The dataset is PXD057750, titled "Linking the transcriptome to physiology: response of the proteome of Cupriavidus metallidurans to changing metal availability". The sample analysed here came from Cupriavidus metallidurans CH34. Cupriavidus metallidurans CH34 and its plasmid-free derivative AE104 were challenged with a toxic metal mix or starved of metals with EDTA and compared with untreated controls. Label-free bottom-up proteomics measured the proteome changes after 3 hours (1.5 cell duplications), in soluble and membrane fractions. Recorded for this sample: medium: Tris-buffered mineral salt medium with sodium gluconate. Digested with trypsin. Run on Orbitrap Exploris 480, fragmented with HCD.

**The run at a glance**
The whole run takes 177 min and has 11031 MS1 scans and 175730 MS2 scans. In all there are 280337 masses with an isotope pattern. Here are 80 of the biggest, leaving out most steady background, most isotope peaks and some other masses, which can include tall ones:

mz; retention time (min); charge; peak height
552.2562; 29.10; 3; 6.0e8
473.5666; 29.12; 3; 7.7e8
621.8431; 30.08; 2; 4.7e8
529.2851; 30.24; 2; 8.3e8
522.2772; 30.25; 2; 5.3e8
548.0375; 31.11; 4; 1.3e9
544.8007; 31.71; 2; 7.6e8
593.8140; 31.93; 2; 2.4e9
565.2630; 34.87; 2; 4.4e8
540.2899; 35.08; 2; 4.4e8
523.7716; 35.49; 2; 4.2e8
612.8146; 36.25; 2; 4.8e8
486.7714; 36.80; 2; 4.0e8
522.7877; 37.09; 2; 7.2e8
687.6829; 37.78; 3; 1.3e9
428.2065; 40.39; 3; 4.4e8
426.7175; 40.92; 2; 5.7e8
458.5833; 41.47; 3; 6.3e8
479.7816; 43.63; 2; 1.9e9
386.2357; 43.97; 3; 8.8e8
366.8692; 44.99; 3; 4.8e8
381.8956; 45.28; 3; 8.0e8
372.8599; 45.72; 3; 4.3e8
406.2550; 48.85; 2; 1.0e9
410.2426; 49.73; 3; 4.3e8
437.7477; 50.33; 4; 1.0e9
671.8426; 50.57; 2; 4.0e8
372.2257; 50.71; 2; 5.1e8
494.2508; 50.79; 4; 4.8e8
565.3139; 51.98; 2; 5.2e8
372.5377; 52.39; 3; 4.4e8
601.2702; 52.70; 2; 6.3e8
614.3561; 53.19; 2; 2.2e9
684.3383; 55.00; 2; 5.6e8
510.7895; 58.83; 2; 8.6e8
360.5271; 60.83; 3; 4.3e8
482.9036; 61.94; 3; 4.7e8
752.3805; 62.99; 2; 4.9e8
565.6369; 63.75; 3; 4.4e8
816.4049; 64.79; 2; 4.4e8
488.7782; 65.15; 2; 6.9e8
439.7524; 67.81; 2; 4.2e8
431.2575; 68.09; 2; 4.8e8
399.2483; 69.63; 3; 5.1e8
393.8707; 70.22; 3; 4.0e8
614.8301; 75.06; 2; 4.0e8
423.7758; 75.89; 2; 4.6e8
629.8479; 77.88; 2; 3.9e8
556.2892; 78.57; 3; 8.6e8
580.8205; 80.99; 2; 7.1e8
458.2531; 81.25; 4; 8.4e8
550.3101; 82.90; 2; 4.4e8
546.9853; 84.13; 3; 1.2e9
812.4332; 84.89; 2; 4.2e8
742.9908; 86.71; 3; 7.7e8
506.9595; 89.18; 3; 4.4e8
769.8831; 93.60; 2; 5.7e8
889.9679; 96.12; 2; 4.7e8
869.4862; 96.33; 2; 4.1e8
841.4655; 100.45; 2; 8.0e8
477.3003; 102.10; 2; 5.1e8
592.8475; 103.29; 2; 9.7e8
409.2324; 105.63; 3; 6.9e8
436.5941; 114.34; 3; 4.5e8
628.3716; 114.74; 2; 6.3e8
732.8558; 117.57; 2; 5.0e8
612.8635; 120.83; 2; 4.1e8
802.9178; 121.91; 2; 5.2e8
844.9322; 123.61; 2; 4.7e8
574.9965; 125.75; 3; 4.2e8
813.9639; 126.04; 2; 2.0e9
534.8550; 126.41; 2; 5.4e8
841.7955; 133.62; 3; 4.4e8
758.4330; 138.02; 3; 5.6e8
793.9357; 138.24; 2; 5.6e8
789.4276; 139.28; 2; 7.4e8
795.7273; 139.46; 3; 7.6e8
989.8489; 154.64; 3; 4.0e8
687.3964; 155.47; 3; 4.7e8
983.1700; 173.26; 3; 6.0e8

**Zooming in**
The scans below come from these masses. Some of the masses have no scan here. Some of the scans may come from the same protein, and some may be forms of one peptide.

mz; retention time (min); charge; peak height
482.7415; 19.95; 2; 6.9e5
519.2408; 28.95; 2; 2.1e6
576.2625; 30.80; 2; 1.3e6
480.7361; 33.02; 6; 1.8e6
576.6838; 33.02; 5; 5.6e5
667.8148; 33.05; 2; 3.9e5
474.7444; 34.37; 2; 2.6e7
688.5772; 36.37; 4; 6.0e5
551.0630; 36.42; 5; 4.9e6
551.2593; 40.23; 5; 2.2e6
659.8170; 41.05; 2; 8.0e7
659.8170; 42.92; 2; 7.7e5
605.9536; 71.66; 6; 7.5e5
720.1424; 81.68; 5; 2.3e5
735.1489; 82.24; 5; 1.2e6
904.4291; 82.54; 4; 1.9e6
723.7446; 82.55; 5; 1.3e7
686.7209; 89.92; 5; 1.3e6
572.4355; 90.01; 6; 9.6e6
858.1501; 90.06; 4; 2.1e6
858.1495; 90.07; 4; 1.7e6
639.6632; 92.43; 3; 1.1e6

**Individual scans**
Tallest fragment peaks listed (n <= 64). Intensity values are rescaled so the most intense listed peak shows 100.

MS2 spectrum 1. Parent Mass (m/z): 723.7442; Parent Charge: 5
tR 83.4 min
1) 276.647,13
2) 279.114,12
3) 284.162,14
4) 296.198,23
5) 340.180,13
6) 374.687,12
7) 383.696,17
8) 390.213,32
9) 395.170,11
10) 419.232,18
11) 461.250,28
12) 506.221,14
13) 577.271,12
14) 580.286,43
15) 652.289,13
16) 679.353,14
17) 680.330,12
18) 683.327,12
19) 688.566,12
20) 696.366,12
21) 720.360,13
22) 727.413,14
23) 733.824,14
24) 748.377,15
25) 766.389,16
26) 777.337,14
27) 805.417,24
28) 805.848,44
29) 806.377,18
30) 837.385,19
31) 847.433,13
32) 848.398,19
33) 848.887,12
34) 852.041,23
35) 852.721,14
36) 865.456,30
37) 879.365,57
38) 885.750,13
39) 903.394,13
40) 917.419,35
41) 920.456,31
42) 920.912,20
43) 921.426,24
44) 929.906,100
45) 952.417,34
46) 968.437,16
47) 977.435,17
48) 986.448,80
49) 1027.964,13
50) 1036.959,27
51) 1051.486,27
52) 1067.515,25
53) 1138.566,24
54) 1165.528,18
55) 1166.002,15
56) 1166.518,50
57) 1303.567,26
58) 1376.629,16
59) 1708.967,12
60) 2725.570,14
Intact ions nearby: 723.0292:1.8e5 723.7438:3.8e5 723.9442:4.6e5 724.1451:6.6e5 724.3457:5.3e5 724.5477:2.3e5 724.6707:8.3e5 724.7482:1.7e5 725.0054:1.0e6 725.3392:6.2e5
Best match: GKEQHVSVPVSHFDEDKFESGHAFDGSSIAGWK
Assignment confidence: 0.90
From: Glutamine synthetase (glnA, Q1LLN5)
Explained peaks:
internal SVP: 284.16
internal VPV: 296.20
b6 2+: 340.18
b7-H2O 2+: 374.69
b7 2+: 383.70
y3: 390.21
internal EQH: 395.17
y4: 461.25
b5: 580.29
b6: 679.35
b7-H2O: 748.38
b7: 766.39
y21 3+: 777.34
y8: 805.42
b8-H2O: 847.43
y16 2+: 848.40
y23 3+: 852.04
b8: 865.46
y25 3+: 917.42
y9: 920.46
y10: 1067.52
y11: 1138.57
y21 2+: 1165.53

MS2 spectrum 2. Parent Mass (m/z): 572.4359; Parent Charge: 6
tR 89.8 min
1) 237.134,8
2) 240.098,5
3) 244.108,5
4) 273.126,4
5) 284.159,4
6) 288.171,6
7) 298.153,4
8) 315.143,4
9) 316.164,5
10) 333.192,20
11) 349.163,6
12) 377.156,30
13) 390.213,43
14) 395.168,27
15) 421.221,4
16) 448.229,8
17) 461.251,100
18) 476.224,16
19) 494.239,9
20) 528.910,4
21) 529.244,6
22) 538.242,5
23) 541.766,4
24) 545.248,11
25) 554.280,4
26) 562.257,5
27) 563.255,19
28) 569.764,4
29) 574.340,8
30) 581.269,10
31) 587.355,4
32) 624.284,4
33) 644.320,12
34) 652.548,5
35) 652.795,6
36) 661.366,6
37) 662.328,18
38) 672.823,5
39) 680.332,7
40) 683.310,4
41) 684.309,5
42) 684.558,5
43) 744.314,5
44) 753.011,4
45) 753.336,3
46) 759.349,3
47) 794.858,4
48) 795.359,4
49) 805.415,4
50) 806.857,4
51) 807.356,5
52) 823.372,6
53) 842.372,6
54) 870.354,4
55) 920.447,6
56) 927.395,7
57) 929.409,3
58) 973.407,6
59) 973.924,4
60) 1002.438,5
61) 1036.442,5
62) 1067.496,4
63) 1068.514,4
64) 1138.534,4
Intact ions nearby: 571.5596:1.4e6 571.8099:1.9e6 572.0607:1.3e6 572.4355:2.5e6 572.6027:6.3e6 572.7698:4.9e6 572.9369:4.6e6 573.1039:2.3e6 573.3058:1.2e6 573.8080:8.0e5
Relative to scan 1, this peptide measures about 185.11 Da lighter. Shared peaks include that scan's y3, y4, y8, y9 and y10. Moved by the same mass: scan 1's b5 to 395.17 (b3 here), b6 to 494.24 (b4 here), b7 to 581.27 (b5 here), b8 to 680.33 (b6 here).
Best match: EQHVSVPVSHFDEDKFESGHAFDGSSIAGWK
Assignment confidence: 0.90
From: Glutamine synthetase (glnA, Q1LLN5)
Explained peaks:
internal HV: 237.13
b2-H2O: 240.10
internal GW: 244.11
internal SVP: 284.16
internal AGW: 315.14
y2-NH3: 316.16
y2: 333.19
b3-H2O: 377.16
y3: 390.21
b3: 395.17
internal PVSH: 421.22
y4: 461.25
b4-H2O: 476.22
b4: 494.24
b10-H2O 2+: 541.77
b5-H2O: 563.26
y5: 574.34
b5: 581.27
y6: 661.37
b6-H2O: 662.33
b12-H2O 2+: 672.82
b6: 680.33
internal PVSHFD: 683.31
b14-H2O 2+: 794.86
b14-NH3 2+: 795.36
y8: 805.42
y9: 920.45
y10: 1067.50
y11: 1138.53

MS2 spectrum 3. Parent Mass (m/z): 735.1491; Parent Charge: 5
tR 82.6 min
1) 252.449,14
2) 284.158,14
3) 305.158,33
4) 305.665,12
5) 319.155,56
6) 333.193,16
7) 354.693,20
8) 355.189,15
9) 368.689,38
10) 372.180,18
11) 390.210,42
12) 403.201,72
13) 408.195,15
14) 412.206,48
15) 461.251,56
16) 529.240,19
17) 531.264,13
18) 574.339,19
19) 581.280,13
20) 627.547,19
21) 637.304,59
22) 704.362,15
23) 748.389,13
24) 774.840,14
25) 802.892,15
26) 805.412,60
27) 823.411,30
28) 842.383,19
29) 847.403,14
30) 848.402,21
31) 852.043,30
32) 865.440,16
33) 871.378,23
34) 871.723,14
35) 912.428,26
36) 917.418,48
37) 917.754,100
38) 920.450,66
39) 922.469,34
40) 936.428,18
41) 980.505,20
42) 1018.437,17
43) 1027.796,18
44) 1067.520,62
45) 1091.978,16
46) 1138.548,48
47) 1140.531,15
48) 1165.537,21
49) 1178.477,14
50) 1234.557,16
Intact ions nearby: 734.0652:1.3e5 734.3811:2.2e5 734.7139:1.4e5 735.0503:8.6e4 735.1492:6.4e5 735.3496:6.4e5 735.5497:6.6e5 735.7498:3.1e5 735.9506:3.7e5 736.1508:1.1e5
Best match: GK(cam)EQHVSVPVSHFDEDKFESGHAFDGSSIAGWK
Assignment confidence: 0.35
Close rivals: (cam)-GKEQHVSVPVSHFDEDKFESGHAFDGSSIAGWK 0.25; GKEQH(cam)VSVPVSHFDEDKFESGHAFDGSSIAGWK 0.10; something unlisted 0.30
Same sequence; the site is what is uncertain.
From: Glutamine synthetase (glnA, Q1LLN5), if the peptide is right
Explained peaks for the leading candidate:
internal SVP: 284.16
b5 2+: 319.16
y2: 333.19
b6 2+: 368.69
y3: 390.21
b7-H2O 2+: 403.20
b7 2+: 412.21
y4: 461.25
y5: 574.34
b5: 637.30
y7: 748.39
b14 2+: 802.89
y8: 805.41
b7: 823.41
y16 2+: 848.40
y23 3+: 852.04
y17 2+: 912.43
y25 3+: 917.42
y25 3+ 13C: 917.75
y9: 920.45
b8: 922.47
y10: 1067.52
y20 2+: 1091.98
y11: 1138.55
y21 2+: 1165.54

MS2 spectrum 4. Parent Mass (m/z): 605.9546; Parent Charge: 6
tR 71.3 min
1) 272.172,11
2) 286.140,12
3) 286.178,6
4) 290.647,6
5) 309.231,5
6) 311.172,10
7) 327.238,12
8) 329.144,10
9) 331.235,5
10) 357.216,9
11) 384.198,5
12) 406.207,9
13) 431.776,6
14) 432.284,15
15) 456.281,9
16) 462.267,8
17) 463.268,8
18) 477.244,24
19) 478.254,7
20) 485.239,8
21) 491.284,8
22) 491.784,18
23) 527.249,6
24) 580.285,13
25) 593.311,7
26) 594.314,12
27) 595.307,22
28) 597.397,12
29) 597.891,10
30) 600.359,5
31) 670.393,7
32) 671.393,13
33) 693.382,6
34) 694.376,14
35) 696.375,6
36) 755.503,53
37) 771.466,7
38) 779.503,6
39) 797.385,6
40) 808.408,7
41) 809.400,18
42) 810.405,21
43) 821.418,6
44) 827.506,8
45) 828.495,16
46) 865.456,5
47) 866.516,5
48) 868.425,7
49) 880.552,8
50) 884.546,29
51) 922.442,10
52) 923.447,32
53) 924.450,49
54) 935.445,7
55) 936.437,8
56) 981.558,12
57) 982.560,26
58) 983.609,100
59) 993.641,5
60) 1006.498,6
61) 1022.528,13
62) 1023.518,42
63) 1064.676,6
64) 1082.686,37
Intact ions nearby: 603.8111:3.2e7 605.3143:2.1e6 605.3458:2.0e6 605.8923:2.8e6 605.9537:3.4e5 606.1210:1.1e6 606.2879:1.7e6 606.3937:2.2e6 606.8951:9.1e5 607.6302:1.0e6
Best match: GKEQHVSVPVSHFDEDKFESGHAFDGSSIAGW(ox)K
Assignment confidence: 0.35
Close rivals: something unlisted 0.65
From: Glutamine synthetase (glnA, Q1LLN5), if the peptide is right
Explained peaks:
b5 2+: 290.65
y3: 406.21
y4: 477.24
b13 3+: 478.25
b5: 580.29
y8: 821.42
b8: 865.46
y9: 936.44

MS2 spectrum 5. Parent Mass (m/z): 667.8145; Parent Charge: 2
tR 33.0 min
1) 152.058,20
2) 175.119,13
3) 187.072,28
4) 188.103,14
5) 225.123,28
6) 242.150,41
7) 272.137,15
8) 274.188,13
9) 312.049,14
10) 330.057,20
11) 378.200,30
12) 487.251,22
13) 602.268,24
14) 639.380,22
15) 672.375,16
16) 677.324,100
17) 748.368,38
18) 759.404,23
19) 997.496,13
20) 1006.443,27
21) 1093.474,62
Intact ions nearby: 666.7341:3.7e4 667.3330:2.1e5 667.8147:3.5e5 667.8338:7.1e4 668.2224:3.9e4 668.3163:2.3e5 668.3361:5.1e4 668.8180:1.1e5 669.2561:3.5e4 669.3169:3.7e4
Best match: IQSEEAPW(ox)SSGK
Assignment confidence: 0.40
Close rivals: something unlisted 0.60
From: Glutamine synthetase (glnA, Q1LLN5), if the peptide is right
Explained peaks:
b2-NH3: 225.12
b2: 242.15
y4: 378.20
y11-H2O 2+: 602.27
y6: 677.32
y7: 748.37
y9: 1006.44
y10: 1093.47

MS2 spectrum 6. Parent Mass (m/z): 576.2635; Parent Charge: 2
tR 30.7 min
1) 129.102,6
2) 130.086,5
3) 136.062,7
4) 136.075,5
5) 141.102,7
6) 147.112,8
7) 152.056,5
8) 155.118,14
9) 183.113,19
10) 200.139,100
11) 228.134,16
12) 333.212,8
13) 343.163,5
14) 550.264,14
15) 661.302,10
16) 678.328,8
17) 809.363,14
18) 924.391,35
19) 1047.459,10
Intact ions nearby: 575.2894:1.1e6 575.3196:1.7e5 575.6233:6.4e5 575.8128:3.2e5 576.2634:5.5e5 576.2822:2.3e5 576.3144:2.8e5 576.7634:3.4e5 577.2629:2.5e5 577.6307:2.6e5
Best match: NIDMQGC(cam)SVK
Assignment confidence: 0.99
From: Glutamine synthetase (glnA, Q1LLN5)
Explained peaks:
y1-H2O: 129.10
y1-NH3: 130.09
y1: 147.11
a2: 200.14
b2: 228.13
y3: 333.21
b3: 343.16
y5: 550.26
y6-NH3: 661.30
y6: 678.33
y7: 809.36
y8: 924.39

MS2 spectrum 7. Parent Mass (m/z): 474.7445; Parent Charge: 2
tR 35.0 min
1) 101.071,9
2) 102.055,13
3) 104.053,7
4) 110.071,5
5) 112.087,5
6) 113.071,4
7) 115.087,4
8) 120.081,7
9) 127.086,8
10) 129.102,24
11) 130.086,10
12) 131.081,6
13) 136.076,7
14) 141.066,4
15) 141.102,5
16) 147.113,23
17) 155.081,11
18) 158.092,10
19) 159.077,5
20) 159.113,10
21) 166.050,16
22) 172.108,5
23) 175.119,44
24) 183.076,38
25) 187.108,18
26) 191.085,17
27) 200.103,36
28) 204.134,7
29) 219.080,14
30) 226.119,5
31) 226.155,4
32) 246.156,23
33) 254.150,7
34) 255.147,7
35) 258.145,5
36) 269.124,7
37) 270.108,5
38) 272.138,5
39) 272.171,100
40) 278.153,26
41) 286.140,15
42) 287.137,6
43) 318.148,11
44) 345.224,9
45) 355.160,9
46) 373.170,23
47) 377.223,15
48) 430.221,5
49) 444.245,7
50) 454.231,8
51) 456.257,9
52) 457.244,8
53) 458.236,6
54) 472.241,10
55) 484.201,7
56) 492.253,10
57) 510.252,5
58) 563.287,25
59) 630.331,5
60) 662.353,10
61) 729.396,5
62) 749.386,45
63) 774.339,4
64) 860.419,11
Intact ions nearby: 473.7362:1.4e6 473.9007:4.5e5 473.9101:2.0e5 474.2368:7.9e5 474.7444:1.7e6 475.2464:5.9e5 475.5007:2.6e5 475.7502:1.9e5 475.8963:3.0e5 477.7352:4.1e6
Best match: AQSVADVMK
Assignment confidence: 0.99
From: Glutamine synthetase (glnA, Q1LLN5)
Explained peaks:
Imm-Q: 101.07
Imm-M: 104.05
y1-H2O: 129.10
y1-NH3: 130.09
y1: 147.11
a2: 172.11
b2-NH3: 183.08
b2: 200.10
internal SVA: 258.15
b3-H2O: 269.12
b3-NH3: 270.11
y2: 278.15
internal VAD: 286.14
b3: 287.14
internal SVAD: 373.17
y3: 377.22
y8-H2O 2+: 430.22
b5: 457.24
y4: 492.25
y5: 563.29
y6: 662.35
y7: 749.39
y8-NH3: 860.42

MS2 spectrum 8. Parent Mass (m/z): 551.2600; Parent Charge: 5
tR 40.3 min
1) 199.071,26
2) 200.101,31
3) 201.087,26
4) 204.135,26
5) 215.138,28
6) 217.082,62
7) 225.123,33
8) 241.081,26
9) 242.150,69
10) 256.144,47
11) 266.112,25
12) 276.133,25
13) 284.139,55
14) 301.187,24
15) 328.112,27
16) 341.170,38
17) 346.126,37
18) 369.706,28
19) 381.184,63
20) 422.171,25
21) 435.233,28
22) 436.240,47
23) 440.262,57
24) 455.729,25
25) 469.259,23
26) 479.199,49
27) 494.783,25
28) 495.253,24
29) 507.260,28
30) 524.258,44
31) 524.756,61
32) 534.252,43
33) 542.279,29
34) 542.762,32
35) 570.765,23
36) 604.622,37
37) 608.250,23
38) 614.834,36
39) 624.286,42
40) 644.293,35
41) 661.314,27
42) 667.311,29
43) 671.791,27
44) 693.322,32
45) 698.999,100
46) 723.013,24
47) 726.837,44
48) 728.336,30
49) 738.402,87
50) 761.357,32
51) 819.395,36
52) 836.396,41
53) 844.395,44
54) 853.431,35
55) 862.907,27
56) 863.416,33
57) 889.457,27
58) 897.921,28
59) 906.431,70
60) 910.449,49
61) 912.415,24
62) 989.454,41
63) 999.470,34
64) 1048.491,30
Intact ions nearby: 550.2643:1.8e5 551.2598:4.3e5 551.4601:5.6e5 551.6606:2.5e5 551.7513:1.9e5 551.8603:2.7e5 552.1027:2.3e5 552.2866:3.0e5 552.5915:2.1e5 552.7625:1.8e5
Best match: IQSEEAPWSSGKEFEHGN(deam)SGHRPGK
Assignment confidence: 0.99
From: Glutamine synthetase (glnA, Q1LLN5)
Explained peaks:
y2: 204.14
b2-NH3: 225.12
b2: 242.15
y3: 301.19
internal SEE-H2O: 328.11
internal SEE: 346.13
y7 2+: 369.71
y4-NH3: 440.26
y9 2+: 455.73
y10 2+: 524.26
y17 3+: 604.62
y19 3+: 699.00
y13 2+: 726.84
y7: 738.40
y15 2+: 819.40
y8-NH3: 836.40
b15-H2O 2+: 844.40
y8: 853.43
y16 2+: 862.91
y16 2+ 13C: 863.42
y17-NH3 2+: 897.92
y17 2+: 906.43
y9: 910.45
y18 2+: 999.47

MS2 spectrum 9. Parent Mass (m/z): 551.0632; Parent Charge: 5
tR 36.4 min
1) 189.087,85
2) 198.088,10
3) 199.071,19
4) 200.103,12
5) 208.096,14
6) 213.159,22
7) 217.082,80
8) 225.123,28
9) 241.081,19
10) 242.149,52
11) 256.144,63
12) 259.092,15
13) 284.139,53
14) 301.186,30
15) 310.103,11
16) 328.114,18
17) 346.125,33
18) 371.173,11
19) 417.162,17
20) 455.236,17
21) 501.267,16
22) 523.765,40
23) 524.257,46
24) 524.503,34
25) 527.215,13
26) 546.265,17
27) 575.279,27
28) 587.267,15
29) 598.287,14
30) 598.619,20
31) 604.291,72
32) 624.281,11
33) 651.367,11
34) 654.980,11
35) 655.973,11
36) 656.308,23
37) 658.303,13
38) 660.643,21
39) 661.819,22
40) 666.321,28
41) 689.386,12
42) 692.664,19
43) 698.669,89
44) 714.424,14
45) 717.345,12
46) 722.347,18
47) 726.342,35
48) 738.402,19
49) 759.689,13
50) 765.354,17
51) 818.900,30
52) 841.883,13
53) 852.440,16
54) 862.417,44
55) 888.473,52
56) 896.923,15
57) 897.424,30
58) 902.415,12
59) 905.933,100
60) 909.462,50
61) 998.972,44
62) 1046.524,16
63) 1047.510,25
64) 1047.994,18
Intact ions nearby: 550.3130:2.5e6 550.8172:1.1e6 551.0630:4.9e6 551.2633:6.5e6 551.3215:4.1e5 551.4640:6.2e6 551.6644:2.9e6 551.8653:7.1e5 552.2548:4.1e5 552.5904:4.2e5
Compared with scan 8, the neutral mass is about 0.98 Da lighter. Shared peaks include that scan's b2, y3 and y7. Moved by the same mass, divided by the ion's charge: that scan's y8 to 852.44, y9 to 909.46, y9 2+ to 455.24, y10 2+ to 523.77, y13 2+ to 726.34.
Best match: IQSEEAPWSSGKEFEHGNSGHRPGK
Assignment confidence: 0.99
From: Glutamine synthetase (glnA, Q1LLN5)
Explained peaks:
internal SE-CO: 189.09
internal SE-H2O: 199.07
internal SE: 217.08
b2-NH3: 225.12
internal EE-H2O: 241.08
b2: 242.15
internal PW-CO: 256.14
internal EE: 259.09
internal PW: 284.14
y3: 301.19
internal SEE-H2O: 328.11
internal SEE: 346.13
internal PWS: 371.17
internal SEEA: 417.16
y9 2+: 455.24
y10 2+: 523.77
y15 3+: 546.27
y16 3+: 575.28
b5: 587.27
y17 3+: 604.29
y6: 651.37
b6: 658.30
y12 2+: 661.82
y18 3+: 666.32
y19 3+: 698.67
y20 3+: 722.35
y13 2+: 726.34
y7: 738.40
y21 3+: 765.35
y15 2+: 818.90
y8: 852.44
y16 2+: 862.42
y17-H2O 2+: 896.92
y17-NH3 2+: 897.42
y17 2+: 905.93
y9: 909.46
y18 2+: 998.97
y10: 1046.52

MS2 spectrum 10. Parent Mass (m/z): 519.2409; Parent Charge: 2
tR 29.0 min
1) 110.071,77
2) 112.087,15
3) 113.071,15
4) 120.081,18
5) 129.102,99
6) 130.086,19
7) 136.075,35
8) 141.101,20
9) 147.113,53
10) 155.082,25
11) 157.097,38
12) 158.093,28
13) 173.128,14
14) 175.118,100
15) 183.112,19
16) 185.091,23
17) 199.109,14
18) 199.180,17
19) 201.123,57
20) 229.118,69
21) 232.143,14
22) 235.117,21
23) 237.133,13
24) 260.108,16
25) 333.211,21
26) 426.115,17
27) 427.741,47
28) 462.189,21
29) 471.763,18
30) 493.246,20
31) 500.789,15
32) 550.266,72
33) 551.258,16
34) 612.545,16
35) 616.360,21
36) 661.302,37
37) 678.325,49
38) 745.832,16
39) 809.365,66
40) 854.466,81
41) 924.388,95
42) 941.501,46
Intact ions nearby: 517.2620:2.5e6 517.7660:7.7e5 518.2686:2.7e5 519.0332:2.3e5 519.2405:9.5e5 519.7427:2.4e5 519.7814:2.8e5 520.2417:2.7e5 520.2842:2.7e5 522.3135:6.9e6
Compared with scan 6, this peptide measures about 114.05 Da lighter. Recurring here: scan 6's y1, y3, y5, y6, y7 and y8. Shifted by that mass: scan 6's b3 to 229.12 (b2 here).
Best match: IDMQGC(cam)SVK
Assignment confidence: 0.99
From: Glutamine synthetase (glnA, Q1LLN5)
Explained peaks:
y1-H2O: 129.10
y1-NH3: 130.09
y1: 147.11
a2: 201.12
b2: 229.12
y3: 333.21
y4: 493.25
y5: 550.27
y6-NH3: 661.30
y6: 678.33
y7: 809.37
y8: 924.39

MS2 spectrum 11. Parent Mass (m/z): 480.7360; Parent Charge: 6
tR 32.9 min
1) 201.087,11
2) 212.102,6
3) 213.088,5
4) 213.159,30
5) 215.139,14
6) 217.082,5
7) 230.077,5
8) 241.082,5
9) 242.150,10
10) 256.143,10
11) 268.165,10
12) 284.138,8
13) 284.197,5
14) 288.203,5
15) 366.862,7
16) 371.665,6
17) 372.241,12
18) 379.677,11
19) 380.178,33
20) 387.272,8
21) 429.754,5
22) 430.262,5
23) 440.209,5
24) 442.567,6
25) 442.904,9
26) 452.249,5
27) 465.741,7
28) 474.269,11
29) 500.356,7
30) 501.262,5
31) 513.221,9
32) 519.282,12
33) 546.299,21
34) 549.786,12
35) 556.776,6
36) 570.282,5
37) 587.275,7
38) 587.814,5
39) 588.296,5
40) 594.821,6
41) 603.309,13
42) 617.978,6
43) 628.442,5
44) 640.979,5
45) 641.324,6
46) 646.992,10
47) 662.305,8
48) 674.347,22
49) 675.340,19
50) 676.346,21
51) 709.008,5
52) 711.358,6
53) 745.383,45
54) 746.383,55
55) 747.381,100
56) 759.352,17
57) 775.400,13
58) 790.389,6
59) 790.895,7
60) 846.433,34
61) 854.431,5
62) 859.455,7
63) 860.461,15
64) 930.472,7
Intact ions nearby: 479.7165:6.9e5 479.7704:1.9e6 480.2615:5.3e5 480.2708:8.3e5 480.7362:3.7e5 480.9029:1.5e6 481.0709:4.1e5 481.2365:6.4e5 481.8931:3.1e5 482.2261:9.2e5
Relative to scan 9, this peptide measures about 128.09 Da heavier. Recurring here: scan 9's b2 and b5. Moved by the same mass, divided by the ion's charge: scan 9's y9 2+ to 519.28 (y10 2+ here), y10 2+ to 587.81 (y11 2+ here), y13 2+ to 790.39 (y14 2+ here), y16 3+ to 617.98 (y17 3+ here), y17 3+ to 646.99 (y18 3+ here).
Best match: IQSEEAPWSSGKEFEHGNSGHRPGKK
Assignment confidence: 0.90
From: Glutamine synthetase (glnA, Q1LLN5)
Explained peaks:
b2: 242.15
b4-H2O: 440.21
y10 2+: 519.28
b5: 587.28
y11 2+: 587.81
y17 3+: 617.98
y18 3+: 646.99
y19 3+: 709.01
y14 2+: 790.39
y14 2+ 13C: 790.90
y15 2+: 854.43
Probable co-eluting peptide: VLAEGGLGSR/2 at m/z 479.77, with b2 213.16, b3 284.20, y6 546.30, y7 675.34, y8 746.38

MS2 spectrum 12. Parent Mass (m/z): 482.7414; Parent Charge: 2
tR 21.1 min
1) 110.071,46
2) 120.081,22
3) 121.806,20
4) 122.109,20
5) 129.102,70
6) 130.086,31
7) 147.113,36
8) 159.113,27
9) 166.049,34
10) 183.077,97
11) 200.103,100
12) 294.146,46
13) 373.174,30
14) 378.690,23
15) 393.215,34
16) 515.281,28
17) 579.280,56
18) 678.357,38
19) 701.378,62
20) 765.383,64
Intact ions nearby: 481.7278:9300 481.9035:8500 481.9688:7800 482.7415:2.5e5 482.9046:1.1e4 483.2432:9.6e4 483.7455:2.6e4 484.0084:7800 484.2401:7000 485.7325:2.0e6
Relative to scan 7, the neutral mass is about 15.99 Da heavier. The peaks in common include that scan's b2 and y1. Shifted by that mass: scan 7's y2 to 294.15, y3 to 393.22, y5 to 579.28, y6 to 678.36, y7 to 765.38.
Best match: AQSVADVM(ox)K
Assignment confidence: 0.99
From: Glutamine synthetase (glnA, Q1LLN5)
Explained peaks:
y1-H2O: 129.10
y1-NH3: 130.09
y1: 147.11
b2-NH3: 183.08
b2: 200.10
y2: 294.15
internal SVAD: 373.17
y3: 393.22
y5-CH4SO: 515.28
y5: 579.28
y6: 678.36
y7-CH4SO: 701.38
y7: 765.38

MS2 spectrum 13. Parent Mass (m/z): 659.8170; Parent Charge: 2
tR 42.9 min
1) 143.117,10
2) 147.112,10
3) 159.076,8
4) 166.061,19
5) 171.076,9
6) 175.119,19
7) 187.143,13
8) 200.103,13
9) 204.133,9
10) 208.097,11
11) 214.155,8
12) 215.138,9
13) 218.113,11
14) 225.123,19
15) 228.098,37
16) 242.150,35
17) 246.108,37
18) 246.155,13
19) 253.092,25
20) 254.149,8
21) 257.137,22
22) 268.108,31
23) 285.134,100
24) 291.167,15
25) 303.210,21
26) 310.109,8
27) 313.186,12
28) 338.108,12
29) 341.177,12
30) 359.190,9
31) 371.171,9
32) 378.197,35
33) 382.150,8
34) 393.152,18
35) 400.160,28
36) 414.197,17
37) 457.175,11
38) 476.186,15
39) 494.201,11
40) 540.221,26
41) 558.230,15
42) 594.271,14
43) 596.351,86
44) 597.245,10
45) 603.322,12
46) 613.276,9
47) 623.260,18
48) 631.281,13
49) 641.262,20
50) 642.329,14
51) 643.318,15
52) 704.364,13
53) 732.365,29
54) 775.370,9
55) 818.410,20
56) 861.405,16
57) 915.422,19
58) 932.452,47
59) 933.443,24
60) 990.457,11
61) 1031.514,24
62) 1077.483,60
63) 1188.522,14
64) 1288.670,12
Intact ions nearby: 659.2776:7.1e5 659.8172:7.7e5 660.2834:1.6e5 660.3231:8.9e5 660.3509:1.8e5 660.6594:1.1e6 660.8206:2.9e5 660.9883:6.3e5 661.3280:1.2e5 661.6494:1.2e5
Best match: IQSEEAPWSSGK
Assignment confidence: 0.99
From: Glutamine synthetase (glnA, Q1LLN5)
Explained peaks:
y1: 147.11
y2: 204.13
a2: 214.16
b2-NH3: 225.12
b2: 242.15
y3: 291.17
internal PWS: 371.17
y4: 378.20
y11-H2O 2+: 594.27
y6-H2O: 643.32
y7: 732.37
y8: 861.41
y9: 990.46
y10: 1077.48
y11-NH3: 1188.52

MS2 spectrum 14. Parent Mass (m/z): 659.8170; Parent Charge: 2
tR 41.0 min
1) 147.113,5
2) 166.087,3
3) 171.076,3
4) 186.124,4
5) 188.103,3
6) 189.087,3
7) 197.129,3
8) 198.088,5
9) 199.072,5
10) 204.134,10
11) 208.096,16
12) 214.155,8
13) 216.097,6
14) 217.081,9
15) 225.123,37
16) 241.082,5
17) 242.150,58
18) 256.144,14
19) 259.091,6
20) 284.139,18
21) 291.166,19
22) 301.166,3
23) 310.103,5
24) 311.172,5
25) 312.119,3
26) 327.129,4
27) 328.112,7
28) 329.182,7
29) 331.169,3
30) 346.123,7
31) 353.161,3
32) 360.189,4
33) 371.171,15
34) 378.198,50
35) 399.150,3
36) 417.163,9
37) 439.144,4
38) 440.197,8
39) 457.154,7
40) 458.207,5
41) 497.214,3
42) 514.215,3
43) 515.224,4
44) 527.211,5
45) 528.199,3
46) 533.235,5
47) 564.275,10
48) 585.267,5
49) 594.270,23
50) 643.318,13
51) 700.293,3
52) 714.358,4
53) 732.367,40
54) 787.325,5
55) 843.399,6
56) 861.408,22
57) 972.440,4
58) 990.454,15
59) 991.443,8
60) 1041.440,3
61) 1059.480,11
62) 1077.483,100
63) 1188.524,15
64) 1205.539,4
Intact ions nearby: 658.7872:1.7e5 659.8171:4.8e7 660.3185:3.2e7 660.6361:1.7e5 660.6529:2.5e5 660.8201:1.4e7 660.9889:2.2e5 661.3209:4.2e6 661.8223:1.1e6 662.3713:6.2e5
The same precursor as scan 13, but 2 min earlier. Shared peaks include scan 13's y1, y2, y3, y4, y7, y8, y9 and y10.
Best match: IQSEEAPWSSGK
Assignment confidence: 0.99
From: Glutamine synthetase (glnA, Q1LLN5)
Explained peaks:
y1: 147.11
y2-H2O: 186.12
internal QS-CO: 188.10
internal SE-CO: 189.09
internal QS-H2O: 198.09
internal SE-H2O: 199.07
y2: 204.13
a2: 214.16
internal QS: 216.10
internal SE: 217.08
b2-NH3: 225.12
internal EE-H2O: 241.08
b2: 242.15
internal PW-CO: 256.14
internal EE: 259.09
internal PW: 284.14
y3: 291.17
b3-H2O: 311.17
internal SEE-H2O: 328.11
b3: 329.18
y6 2+: 331.17
internal SEE: 346.12
internal PWS-H2O: 353.16
y4-H2O: 360.19
internal PWS: 371.17
y4: 378.20
internal SEEA: 417.16
internal PWSS: 458.21
internal PWSSG: 515.22
y5: 564.28
y11-H2O 2+: 594.27
y6-H2O: 643.32
y7-H2O: 714.36
y7: 732.37
y8-H2O: 843.40
y8: 861.41
y9-H2O: 972.44
y9: 990.45
y10-H2O: 1059.48
y10: 1077.48
y11-NH3: 1188.52
y11: 1205.54

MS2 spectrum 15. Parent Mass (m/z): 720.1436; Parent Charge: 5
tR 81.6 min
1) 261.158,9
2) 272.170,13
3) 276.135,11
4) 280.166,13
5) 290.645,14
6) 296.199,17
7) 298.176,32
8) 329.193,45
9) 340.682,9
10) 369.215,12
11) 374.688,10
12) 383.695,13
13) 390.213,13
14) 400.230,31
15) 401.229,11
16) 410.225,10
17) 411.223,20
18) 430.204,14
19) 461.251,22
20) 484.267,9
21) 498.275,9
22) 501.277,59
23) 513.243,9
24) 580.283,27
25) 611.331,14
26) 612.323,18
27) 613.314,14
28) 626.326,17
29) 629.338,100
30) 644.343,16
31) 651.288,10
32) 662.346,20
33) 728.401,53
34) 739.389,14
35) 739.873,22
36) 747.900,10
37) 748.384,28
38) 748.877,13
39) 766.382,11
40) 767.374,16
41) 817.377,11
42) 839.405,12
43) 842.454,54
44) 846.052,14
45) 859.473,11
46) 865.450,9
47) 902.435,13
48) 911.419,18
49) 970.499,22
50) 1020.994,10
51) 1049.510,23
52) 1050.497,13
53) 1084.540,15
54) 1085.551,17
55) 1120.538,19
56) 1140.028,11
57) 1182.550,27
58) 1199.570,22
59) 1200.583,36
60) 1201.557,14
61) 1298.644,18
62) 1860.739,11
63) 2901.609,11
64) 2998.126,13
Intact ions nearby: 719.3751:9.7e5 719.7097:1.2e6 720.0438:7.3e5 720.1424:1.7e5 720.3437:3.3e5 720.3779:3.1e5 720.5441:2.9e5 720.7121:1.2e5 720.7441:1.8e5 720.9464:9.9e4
Best match: GKEQHVSVPVSHFDEDKFESGHAFD(-h2o)GSSIAGWK
Assignment confidence: 0.15
Close rivals: GKEQHVSVPVSHFDEDKFESGHAFDGSS(-h2o)IAGWK 0.10; GKEQHVSVPVSHFDEDKFESGHAFDGS(-h2o)SIAGWK 0.10; something unlisted 0.65
Same sequence; the site is what is uncertain.
From: Glutamine synthetase (glnA, Q1LLN5), if the peptide is right
Explained peaks for the leading candidate:
b5 2+: 290.65
internal VPV: 296.20
b7-H2O 2+: 374.69
b7 2+: 383.70
y3: 390.21
y4: 461.25
b5: 580.28
y6-NH3: 644.34
b7: 766.38
b8: 865.45
y9: 902.44
y25 3+: 911.42
y10: 1049.51
y11: 1120.54
precursor 3+: 1199.57

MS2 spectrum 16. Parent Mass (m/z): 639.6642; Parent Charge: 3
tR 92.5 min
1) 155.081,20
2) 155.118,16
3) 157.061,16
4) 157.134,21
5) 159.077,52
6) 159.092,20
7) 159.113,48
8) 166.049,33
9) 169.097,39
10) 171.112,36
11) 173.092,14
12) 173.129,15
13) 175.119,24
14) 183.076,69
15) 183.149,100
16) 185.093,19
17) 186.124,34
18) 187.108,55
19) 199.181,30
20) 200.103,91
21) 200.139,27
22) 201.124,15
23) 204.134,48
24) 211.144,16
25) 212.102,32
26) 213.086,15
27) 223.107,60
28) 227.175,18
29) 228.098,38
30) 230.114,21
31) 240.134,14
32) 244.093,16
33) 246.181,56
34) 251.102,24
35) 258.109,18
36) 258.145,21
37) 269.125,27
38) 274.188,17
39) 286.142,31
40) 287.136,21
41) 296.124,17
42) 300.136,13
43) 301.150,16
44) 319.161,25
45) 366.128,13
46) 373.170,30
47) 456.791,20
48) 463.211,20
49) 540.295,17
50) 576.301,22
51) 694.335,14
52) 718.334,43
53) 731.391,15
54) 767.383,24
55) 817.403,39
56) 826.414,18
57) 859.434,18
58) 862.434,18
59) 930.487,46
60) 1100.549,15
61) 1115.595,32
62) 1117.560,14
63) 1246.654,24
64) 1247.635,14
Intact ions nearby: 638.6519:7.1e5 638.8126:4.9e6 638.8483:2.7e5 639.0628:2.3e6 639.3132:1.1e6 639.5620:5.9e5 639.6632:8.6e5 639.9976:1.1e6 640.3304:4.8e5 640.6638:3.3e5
Against scan 7, the neutral mass is about 968.50 Da heavier. Recurring here: scan 7's b2 and b3. Shifted by that mass: that scan's y1 to 1115.60 (y9 here), y2 to 1246.65 (y10 here).
Best match: AQSVADVMK(cam)LVNENDVK
Assignment confidence: 0.75
Close rivals: something unlisted 0.25
From: Glutamine synthetase (glnA, Q1LLN5), if the peptide is right
Explained peaks:
b2-NH3: 183.08
b2: 200.10
internal SVA-H2O: 240.13
y2: 246.18
internal SVA: 258.15
b3-H2O: 269.13
b3: 287.14
internal SVAD: 373.17
y6: 718.33
y7: 817.40
y15 2+: 859.43
y8: 930.49
y9: 1115.60
y10: 1246.65

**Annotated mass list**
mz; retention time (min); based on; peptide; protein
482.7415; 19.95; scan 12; AQSVADVM(ox)K; glnA
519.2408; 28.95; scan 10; IDMQGC(cam)SVK; glnA
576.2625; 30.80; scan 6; NIDMQGC(cam)SVK; glnA
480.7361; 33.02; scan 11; IQSEEAPWSSGKEFEHGNSGHRPGKK; glnA
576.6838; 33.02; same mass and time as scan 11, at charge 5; IQSEEAPWSSGKEFEHGNSGHRPGKK; glnA
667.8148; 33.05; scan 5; IQSEEAPW(ox)SSGK (only a guess); glnA, if the peptide is right
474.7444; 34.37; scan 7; AQSVADVMK; glnA
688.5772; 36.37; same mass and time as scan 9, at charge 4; IQSEEAPWSSGKEFEHGNSGHRPGK; glnA
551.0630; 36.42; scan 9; IQSEEAPWSSGKEFEHGNSGHRPGK; glnA
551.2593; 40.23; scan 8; IQSEEAPWSSGKEFEHGN(deam)SGHRPGK; glnA
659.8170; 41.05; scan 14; IQSEEAPWSSGK; glnA
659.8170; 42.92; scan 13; IQSEEAPWSSGK; glnA
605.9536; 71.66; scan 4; GKEQHVSVPVSHFDEDKFESGHAFDGSSIAGW(ox)K (only a guess); glnA, if the peptide is right
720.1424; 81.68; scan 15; GKEQHVSVPVSHFDEDKFESGHAFD(-h2o)GSSIAGWK (only a guess); glnA, if the peptide is right
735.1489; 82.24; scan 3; GK(cam)EQHVSVPVSHFDEDKFESGHAFDGSSIAGWK (only a guess); glnA, if the peptide is right
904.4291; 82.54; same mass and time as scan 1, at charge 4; GKEQHVSVPVSHFDEDKFESGHAFDGSSIAGWK; glnA
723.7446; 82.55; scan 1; GKEQHVSVPVSHFDEDKFESGHAFDGSSIAGWK; glnA
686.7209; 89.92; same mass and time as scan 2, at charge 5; EQHVSVPVSHFDEDKFESGHAFDGSSIAGWK; glnA
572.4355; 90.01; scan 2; EQHVSVPVSHFDEDKFESGHAFDGSSIAGWK; glnA
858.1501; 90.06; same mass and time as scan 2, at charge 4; EQHVSVPVSHFDEDKFESGHAFDGSSIAGWK; glnA
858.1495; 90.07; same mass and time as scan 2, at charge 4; EQHVSVPVSHFDEDKFESGHAFDGSSIAGWK; glnA
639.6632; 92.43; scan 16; AQSVADVMK(cam)LVNENDVK (uncertain); glnA, if the peptide is right

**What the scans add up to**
- Scans 1, 2, 6, 7, 8, 9, 10, 11, 12, 13 and 14: 8 peptides of Glutamine synthetase (glnA, Q1LLN5). These scans cover residues 2-10, 29-61 and 144-179 of its 471 residues. Scans 3, 4, 5, 15 and 16 may belong here too.